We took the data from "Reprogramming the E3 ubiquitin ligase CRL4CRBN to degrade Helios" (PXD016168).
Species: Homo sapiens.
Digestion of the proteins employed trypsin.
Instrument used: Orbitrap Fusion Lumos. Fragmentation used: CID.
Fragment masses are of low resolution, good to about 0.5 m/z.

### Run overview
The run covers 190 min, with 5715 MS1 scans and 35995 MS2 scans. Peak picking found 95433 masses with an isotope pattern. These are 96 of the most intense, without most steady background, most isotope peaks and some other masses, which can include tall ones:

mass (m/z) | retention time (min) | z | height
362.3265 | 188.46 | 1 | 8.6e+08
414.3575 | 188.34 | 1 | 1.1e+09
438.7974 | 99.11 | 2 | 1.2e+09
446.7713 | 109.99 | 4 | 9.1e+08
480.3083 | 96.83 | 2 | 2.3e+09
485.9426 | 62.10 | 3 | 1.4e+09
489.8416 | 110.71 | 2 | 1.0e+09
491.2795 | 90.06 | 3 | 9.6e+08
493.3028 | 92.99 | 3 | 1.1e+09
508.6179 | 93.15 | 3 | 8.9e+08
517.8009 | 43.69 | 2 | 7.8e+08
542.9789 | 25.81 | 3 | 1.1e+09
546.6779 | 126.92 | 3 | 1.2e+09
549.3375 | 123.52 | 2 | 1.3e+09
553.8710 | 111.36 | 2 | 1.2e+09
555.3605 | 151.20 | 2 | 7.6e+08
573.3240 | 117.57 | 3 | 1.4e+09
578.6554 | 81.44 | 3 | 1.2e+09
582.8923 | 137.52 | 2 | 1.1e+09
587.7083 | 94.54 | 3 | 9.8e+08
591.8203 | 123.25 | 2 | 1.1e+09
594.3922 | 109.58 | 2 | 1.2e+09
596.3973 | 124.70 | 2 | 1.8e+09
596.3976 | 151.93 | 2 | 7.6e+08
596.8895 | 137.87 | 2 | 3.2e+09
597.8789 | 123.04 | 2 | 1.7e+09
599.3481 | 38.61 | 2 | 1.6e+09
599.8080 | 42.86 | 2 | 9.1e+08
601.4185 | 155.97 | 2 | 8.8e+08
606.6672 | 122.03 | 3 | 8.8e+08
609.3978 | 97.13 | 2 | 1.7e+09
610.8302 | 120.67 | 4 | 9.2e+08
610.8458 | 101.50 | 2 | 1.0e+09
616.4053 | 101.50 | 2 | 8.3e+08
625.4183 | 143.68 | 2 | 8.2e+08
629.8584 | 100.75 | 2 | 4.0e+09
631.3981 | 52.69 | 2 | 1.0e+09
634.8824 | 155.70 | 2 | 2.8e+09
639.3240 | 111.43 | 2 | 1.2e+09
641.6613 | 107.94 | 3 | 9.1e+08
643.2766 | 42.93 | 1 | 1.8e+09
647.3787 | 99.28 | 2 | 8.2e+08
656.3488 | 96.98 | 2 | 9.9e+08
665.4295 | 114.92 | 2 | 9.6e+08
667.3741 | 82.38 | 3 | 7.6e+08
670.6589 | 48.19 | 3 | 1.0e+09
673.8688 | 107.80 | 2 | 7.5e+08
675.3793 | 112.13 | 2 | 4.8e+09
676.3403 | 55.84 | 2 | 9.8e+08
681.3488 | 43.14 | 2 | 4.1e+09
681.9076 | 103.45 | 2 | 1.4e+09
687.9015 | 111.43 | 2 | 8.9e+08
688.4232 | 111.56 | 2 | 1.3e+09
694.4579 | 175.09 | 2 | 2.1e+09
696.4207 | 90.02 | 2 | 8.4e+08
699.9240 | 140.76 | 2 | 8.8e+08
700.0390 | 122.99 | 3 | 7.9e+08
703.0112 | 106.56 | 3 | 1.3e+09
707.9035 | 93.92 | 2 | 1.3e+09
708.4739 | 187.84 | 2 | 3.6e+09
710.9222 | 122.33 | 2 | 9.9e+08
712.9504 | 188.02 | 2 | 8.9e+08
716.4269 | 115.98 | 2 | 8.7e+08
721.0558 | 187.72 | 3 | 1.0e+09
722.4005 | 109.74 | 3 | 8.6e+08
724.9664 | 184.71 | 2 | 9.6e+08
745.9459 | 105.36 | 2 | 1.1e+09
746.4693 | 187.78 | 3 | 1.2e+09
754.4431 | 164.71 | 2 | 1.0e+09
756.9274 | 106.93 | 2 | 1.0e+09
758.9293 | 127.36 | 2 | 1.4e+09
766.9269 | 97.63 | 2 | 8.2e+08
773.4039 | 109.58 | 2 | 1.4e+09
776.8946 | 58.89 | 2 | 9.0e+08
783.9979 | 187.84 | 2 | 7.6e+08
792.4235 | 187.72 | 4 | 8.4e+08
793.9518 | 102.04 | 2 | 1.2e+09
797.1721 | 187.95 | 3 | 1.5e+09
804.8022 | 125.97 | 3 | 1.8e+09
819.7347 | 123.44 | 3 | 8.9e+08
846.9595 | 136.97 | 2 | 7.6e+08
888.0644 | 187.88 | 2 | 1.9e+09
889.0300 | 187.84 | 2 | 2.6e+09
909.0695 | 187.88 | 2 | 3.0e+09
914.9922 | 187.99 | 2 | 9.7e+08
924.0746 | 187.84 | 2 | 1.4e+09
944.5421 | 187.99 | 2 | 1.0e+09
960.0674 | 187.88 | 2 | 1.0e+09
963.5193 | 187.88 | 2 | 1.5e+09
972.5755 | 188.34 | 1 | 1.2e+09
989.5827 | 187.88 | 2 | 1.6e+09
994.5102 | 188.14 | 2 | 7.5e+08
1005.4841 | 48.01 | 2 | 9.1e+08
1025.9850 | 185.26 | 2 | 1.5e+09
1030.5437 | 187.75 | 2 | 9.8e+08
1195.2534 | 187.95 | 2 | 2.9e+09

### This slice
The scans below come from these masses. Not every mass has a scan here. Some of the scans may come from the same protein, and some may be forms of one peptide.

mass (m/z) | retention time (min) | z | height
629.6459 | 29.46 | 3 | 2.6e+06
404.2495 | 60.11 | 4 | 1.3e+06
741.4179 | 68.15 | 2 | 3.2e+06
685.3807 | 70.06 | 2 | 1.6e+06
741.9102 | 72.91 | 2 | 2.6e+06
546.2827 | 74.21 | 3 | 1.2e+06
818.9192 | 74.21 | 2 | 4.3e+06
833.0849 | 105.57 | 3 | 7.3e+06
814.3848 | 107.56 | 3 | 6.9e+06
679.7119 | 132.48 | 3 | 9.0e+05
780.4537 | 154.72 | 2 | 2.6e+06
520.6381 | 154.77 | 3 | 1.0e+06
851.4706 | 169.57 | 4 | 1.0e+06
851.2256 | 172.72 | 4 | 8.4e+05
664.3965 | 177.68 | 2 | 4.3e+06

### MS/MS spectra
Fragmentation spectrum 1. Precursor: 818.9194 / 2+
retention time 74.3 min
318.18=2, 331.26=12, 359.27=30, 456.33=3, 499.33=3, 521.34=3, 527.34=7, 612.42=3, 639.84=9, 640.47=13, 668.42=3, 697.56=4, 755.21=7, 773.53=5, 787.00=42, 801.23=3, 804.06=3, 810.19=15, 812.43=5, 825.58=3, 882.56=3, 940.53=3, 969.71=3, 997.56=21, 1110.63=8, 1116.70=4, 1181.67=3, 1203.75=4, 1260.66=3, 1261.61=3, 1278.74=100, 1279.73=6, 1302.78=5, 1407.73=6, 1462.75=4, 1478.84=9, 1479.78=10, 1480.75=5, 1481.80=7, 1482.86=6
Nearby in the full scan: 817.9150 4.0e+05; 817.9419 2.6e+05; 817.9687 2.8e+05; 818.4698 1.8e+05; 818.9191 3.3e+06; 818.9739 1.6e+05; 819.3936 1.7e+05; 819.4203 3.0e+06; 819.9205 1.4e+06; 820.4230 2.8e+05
Labelled peaks: 521.34: y4; 668.42: y5; 812.43: y7; 940.53: y8; 997.56: y9; 1110.63: y10; 1181.67: y11; 1278.74: y12; 639.84: y12++; 359.27: b1; 456.33: b2; 527.34: b3; 640.47: b4; 697.56: b5; 825.58: b6; 882.56: b7; 969.71: b8; 1116.70: b9; 1203.75: b10; 1302.78: b11; 1462.75: b12; 318.18: y2-NH3; 1260.66: y12-H2O; 1261.61: y12-NH3; 331.26: a1; 612.42: a4; 810.19: prec-H2O++; 1279.73: y12 isotope
Interpretation: [+229.1629]-EPALGQGSFSVC[+57.0215]R
Match confidence: firm, 99%
Source protein: Ribosomal protein S6 kinase alpha-4 (RPS6KA4, O75676)

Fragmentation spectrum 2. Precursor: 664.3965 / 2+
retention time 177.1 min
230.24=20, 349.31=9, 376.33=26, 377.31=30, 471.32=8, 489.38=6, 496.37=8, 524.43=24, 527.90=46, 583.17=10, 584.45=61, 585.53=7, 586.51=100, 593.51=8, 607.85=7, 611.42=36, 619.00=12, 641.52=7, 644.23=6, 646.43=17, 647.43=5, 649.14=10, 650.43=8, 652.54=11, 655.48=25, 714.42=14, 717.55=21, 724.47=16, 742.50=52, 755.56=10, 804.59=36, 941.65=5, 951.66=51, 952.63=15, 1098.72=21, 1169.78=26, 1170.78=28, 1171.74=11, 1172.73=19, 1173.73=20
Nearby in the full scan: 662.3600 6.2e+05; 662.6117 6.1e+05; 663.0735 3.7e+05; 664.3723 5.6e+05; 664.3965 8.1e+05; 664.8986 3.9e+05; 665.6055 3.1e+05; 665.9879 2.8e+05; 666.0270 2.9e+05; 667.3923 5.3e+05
Labelled peaks: 376.33: y1; 489.38: y2; 586.51: y3; 717.55: y4; 804.59: y5; 951.66: y6; 377.31: b1; 524.43: b2; 611.42: b3; 742.50: b4; 952.63: b6; 593.51: b3-H2O; 724.47: b4-H2O; 349.31: a1; 496.37: a2; 655.48: prec-H2O++
Interpretation: [+229.1629]-FFSMPLK[+229.1629]
Match confidence: firm, 99%
Source protein: U6 snRNA phosphodiesterase 1 (USB1, Q9BQ65)

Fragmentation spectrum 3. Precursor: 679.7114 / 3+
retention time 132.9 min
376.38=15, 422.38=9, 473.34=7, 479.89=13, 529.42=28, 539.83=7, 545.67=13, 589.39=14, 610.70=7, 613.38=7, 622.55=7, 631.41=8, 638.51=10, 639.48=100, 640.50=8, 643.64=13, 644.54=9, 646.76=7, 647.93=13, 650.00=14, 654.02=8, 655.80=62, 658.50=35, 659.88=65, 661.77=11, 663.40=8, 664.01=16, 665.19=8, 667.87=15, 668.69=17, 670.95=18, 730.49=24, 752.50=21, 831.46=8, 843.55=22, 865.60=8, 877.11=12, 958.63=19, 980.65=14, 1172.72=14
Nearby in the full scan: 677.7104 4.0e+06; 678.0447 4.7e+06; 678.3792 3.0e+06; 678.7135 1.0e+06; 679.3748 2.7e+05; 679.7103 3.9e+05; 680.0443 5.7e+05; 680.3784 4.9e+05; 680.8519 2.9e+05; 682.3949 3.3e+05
Labelled peaks: 639.48: y5; 752.50: y6; 865.60: y7; 980.65: y8; 631.41: b4; 730.49: b5; 843.55: b6; 422.38: b6++; 958.63: b7; 479.89: b7++; 529.42: b8++; 1172.72: b9; 643.64: b10++; 831.46: y15-H2O++; 613.38: b4-H2O; 640.50: y5 isotope
Interpretation: [+229.1629]-QVSSVIDVDLLPETHR
Match confidence: firm, 99%
Source protein: Partitioning defective 6 homolog alpha (PARD6A, Q9NPB6)

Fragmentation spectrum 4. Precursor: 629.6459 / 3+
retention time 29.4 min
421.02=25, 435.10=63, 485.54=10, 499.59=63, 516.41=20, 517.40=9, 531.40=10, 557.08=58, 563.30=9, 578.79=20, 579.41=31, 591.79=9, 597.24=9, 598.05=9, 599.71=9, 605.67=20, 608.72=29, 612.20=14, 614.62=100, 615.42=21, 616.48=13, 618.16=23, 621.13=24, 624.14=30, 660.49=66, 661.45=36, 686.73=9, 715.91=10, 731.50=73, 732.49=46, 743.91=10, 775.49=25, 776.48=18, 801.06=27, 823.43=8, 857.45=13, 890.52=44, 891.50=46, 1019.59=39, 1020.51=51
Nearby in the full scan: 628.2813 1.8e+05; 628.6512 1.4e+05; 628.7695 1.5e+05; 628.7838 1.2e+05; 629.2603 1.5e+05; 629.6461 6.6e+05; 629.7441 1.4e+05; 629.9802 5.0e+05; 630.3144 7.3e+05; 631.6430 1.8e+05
Labelled peaks: 516.41: y4; 615.42: y5; 775.49: y6; 890.52: y7; 1019.59: y8; 578.79: y9++; 614.62: y10++; 531.40: b3; 660.49: b4; 731.50: b5; 435.10: b6++; 499.59: b7++; 557.08: b8++; 686.73: b10++; 517.40: y4 isotope; 661.45: b4 isotope
Interpretation: [+229.1629]-TLSEAHEDC[+57.0215]VNNIR
Match confidence: firm, 99%
Source protein: DDB1- and CUL4-associated factor 10 (DCAF10, Q5QP82)

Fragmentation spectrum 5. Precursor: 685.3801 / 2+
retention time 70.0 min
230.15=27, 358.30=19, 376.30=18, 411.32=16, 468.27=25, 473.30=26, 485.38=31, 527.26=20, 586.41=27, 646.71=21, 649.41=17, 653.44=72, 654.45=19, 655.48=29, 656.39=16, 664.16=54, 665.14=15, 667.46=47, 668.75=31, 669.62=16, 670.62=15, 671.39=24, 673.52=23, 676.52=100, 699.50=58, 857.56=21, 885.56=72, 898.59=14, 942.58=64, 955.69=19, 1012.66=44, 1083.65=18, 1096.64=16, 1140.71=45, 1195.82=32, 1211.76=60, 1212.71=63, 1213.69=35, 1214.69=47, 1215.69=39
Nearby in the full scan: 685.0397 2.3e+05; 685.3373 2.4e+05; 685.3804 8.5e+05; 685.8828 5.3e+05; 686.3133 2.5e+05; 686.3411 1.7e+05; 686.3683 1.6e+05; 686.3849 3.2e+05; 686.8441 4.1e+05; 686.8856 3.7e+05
Labelled peaks: 485.38: y5; 671.39: y6; 898.59: y9; 955.69: y10; 1012.66: y11; 1083.65: y12; 358.30: b2; 586.41: b6; 699.50: b7; 885.56: b8; 942.58: b9; 1096.64: b11; 1195.82: b12; 411.32: y4-NH3; 468.27: y5-NH3; 857.56: a8; 676.52: prec-H2O++
Interpretation: [+229.1629]-GAGGGGLWGPGVR
Match confidence: firm, 99%
Source protein: Glutaredoxin-related protein 5, mitochondrial (GLRX5, Q86SX6)

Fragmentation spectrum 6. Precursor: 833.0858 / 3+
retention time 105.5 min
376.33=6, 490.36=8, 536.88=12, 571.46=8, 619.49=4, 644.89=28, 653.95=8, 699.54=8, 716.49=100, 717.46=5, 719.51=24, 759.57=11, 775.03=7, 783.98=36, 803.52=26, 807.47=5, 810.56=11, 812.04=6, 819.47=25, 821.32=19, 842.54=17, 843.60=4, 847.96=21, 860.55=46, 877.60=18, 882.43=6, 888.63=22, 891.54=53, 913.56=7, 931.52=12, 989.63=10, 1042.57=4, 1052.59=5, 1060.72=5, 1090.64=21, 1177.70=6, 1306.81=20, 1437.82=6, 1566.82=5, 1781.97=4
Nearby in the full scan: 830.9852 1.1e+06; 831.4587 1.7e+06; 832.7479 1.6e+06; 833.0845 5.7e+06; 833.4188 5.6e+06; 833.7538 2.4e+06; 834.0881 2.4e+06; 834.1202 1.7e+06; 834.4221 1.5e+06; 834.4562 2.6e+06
Labelled peaks: 376.33: y1; 490.36: y2; 619.49: y3; 716.49: y4; 803.52: y5; 860.55: y6; 931.52: y7; 1060.72: y8; 759.57: b5; 888.63: b6; 989.63: b7; 1090.64: b8; 1177.70: b9; 1306.81: b10; 653.95: b10++; 1437.82: b11; 719.51: b11++; 1566.82: b12; 783.98: b12++; 819.47: b13++; 847.96: b14++; 1781.97: b15; 891.54: b15++; 699.54: y4-NH3; 842.54: y6-H2O; 913.56: y7-H2O; 1042.57: y8-H2O; 644.89: b10-H2O++; 775.03: b12-H2O++; 810.56: b13-H2O++; 882.43: b15-H2O++; 1052.59: b18-H2O++; 717.46: y4 isotope
Interpretation: [+229.1629]-DLTSLETTSEMEAGSPENK[+229.1629]
Match confidence: firm, 99%
Source protein: Terminal uridylyltransferase 7 (TUT7, Q5VYS8)

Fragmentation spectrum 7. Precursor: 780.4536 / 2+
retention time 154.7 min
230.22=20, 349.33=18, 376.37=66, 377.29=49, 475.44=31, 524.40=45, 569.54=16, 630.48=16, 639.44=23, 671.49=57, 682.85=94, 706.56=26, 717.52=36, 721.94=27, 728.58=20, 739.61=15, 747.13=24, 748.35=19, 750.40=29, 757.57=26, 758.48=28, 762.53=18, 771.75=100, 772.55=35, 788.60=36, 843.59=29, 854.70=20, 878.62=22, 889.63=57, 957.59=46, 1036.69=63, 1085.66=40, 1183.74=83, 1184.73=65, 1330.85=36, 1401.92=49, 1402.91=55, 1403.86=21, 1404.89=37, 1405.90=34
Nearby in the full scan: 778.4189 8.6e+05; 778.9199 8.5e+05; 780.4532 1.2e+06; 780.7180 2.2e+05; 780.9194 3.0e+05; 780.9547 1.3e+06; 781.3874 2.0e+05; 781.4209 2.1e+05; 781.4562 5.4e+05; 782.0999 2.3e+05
Labelled peaks: 376.37: y1; 475.44: y2; 717.52: y4; 788.60: y5; 889.63: y6; 1036.69: y7; 1183.74: y8; 524.40: b2; 671.49: b3; 843.59: b5; 957.59: b6; 1085.66: b7; 349.33: a1; 771.75: prec-H2O++
Interpretation: [+229.1629]-FFFTANQVK[+229.1629]
Match confidence: firm, 99%
Source protein: U6 snRNA phosphodiesterase 1 (USB1, Q9BQ65)

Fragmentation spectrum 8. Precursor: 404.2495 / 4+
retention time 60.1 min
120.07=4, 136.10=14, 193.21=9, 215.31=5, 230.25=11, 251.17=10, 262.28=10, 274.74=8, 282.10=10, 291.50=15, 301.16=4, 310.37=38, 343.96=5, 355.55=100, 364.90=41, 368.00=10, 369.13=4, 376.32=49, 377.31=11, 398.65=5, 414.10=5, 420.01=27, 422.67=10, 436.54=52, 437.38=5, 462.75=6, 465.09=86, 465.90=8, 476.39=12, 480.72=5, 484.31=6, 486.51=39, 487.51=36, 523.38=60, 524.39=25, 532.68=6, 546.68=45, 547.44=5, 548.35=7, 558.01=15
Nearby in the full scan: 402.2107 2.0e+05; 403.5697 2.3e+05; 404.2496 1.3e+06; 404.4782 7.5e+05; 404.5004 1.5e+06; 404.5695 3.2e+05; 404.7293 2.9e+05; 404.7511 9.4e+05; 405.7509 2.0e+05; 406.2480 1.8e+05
Labelled peaks: 376.32: y1; 523.38: y2; 262.28: y2++; 368.00: b2++; 436.54: b3++; 465.09: b4++; 310.37: b4+++; 546.68: b5++; 364.90: b5+++; 120.07: F immonium; 136.10: Y immonium; 377.31: y1 isotope; 524.39: y2 isotope
Interpretation: [+229.1629]-K[+229.1629]FHGYFK[+229.1629]
Match confidence: good, 90%
Source protein: Oxidized purine nucleoside triphosphate hydrolase (NUDT1, P36639)

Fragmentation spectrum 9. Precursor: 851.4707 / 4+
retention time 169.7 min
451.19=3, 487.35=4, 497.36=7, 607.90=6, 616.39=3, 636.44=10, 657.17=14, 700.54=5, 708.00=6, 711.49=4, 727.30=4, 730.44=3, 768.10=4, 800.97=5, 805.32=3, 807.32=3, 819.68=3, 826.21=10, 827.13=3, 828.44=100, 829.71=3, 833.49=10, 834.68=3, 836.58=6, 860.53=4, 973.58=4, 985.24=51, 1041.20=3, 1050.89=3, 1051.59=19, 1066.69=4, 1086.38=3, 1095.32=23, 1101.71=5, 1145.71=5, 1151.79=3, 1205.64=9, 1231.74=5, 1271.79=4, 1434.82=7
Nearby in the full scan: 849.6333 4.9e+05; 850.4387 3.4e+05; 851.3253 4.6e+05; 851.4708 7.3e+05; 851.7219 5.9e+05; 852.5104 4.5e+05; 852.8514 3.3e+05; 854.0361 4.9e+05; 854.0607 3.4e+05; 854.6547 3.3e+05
Labelled peaks: 708.00: y10++; 836.58: y13++; 985.24: y16++; 657.17: y16+++; 1066.69: y17++; 1095.32: y18++; 1151.79: y19++; 700.54: b5; 860.53: b6; 973.58: b7; 1101.71: b8; 1271.79: b10; 636.44: b10++; 1434.82: b11; 497.36: b3-NH3
Interpretation: [+229.1629]-NVASVC[+57.0215]LQIGYPTVASVPHSIIN[+0.9840]GYK[+229.1629]R
Match confidence: tentative, 40%
Other candidates: something unlisted - tentative, 60%
Source protein: Large ribosomal subunit protein uL10 (RPLP0, P05388), if the peptide is right

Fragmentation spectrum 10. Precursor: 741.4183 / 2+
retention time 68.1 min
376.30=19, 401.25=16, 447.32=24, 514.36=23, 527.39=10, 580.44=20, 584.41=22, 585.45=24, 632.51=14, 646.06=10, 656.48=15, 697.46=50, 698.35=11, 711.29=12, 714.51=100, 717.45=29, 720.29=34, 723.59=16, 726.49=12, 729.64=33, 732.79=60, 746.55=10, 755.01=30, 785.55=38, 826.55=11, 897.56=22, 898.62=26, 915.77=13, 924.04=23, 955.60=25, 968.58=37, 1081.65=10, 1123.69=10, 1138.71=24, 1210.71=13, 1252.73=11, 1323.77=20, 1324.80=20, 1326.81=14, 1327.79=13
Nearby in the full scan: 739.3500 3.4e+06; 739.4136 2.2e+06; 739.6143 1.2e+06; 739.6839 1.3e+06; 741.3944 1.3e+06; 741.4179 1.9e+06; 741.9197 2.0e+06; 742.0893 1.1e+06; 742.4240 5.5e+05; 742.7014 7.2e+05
Labelled peaks: 527.39: y5; 584.41: y6; 697.46: y7; 826.55: y8; 897.56: y9; 968.58: y10; 1081.65: y11; 1138.71: y12; 401.25: b2; 514.36: b3; 585.45: b4; 656.48: b5; 785.55: b6; 898.62: b7; 955.60: b8; 1123.69: b10; 1210.71: b11; 732.79: prec-H2O++; 698.35: y7 isotope
Interpretation: [+229.1629]-NGLAAELGPASPR
Match confidence: firm, 99%
Source protein: Sphingosine-1-phosphate phosphatase 1 (SGPP1, Q9BX95)

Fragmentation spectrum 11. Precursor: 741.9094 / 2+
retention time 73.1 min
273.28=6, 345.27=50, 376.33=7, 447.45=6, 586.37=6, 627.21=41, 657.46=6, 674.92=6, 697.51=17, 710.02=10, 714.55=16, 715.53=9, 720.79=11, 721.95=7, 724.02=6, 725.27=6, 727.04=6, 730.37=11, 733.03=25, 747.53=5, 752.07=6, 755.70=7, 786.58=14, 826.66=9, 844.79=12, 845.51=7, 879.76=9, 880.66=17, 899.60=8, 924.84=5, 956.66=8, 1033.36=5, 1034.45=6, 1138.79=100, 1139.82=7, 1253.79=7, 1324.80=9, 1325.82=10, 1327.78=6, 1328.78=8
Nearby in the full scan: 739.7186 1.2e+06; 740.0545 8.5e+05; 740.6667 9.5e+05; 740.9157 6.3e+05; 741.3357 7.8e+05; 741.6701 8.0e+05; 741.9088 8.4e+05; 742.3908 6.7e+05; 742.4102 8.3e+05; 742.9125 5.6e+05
Relative to scan 10, this peptide measures about 0.98 Da heavier. Shared peaks include that scan's y7, y8 and y12.
Labelled peaks: 697.51: y7; 826.66: y8; 1138.79: y12; 345.27: b1; 586.37: b4; 657.46: b5; 786.58: b6; 899.60: b7; 956.66: b8; 880.66: y9-NH3; 733.03: prec-H2O++; 1139.82: y12 isotope
Interpretation: [+229.1629]-N[+0.9840]GLAAELGPASPR
Match confidence: firm, 99%
Source protein: Sphingosine-1-phosphate phosphatase 1 (SGPP1, Q9BX95)

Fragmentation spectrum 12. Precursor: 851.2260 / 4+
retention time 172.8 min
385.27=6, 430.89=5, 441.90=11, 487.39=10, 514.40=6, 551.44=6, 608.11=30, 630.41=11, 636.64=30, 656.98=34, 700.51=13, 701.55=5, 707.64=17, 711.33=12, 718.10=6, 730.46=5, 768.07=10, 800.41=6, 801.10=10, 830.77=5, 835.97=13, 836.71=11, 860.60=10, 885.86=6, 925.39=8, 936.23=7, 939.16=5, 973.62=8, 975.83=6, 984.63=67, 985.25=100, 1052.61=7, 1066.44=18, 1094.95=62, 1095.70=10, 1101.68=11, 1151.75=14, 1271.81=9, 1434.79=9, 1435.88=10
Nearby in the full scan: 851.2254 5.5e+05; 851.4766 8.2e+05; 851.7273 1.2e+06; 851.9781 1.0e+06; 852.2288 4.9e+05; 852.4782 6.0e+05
Labelled peaks: 707.64: y10++; 800.41: y12++; 835.97: y13++; 885.86: y14++; 936.23: y15++; 984.63: y16++; 656.98: y16+++; 1066.44: y17++; 711.33: y17+++; 1094.95: y18++; 730.46: y18+++; 768.07: y19+++; 700.51: b5; 860.60: b6; 430.89: b6++; 973.62: b7; 487.39: b7++; 1101.68: b8; 608.11: b9++; 636.64: b10++; 1434.79: b11; 718.10: b11++; 975.83: y16-H2O++; 1271.81: b10 or y21++; 1435.88: b25++ or y24-H2O++; 701.55: b5 isotope
Interpretation: [+229.1629]-NVASVC[+57.0215]LQIGYPTVASVPHSIINGYK[+229.1629]R
Match confidence: firm, 99%
Source protein: Large ribosomal subunit protein uL10 (RPLP0, P05388)

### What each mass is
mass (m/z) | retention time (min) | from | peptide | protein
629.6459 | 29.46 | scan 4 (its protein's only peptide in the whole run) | [+229.1629]-TLSEAHEDC[+57.0215]VNNIR | DCAF10 (rests on one peptide)
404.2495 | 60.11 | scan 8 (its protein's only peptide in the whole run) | [+229.1629]-K[+229.1629]FHGYFK[+229.1629] | NUDT1 (rests on one peptide)
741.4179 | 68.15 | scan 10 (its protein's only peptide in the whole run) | [+229.1629]-NGLAAELGPASPR | SGPP1 (rests on one peptide)
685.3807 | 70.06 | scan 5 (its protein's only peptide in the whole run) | [+229.1629]-GAGGGGLWGPGVR | GLRX5 (rests on one peptide)
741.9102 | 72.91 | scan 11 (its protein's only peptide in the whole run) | [+229.1629]-N[+0.9840]GLAAELGPASPR | SGPP1 (rests on one peptide)
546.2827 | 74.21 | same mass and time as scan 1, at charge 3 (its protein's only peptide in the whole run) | [+229.1629]-EPALGQGSFSVC[+57.0215]R | RPS6KA4 (rests on one peptide)
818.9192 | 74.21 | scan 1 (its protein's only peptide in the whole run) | [+229.1629]-EPALGQGSFSVC[+57.0215]R | RPS6KA4 (rests on one peptide)
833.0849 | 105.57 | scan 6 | [+229.1629]-DLTSLETTSEMEAGSPENK[+229.1629] | TUT7
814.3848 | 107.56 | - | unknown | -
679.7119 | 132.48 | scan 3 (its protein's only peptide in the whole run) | [+229.1629]-QVSSVIDVDLLPETHR | PARD6A (rests on one peptide)
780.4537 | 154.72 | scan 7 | [+229.1629]-FFFTANQVK[+229.1629] | USB1
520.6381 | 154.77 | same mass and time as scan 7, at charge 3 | [+229.1629]-FFFTANQVK[+229.1629] | USB1
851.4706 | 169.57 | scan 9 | [+229.1629]-NVASVC[+57.0215]LQIGYPTVASVPHSIIN[+0.9840]GYK[+229.1629]R (only a guess) | RPLP0, if the peptide is right
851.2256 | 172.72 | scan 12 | [+229.1629]-NVASVC[+57.0215]LQIGYPTVASVPHSIINGYK[+229.1629]R | RPLP0
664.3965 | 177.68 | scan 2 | [+229.1629]-FFSMPLK[+229.1629] | USB1

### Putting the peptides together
- Scans 2 and 7: 2 peptides of U6 snRNA phosphodiesterase 1 (USB1, Q9BQ65). These scans cover residues 151-159 and 259-265 of its 265 residues.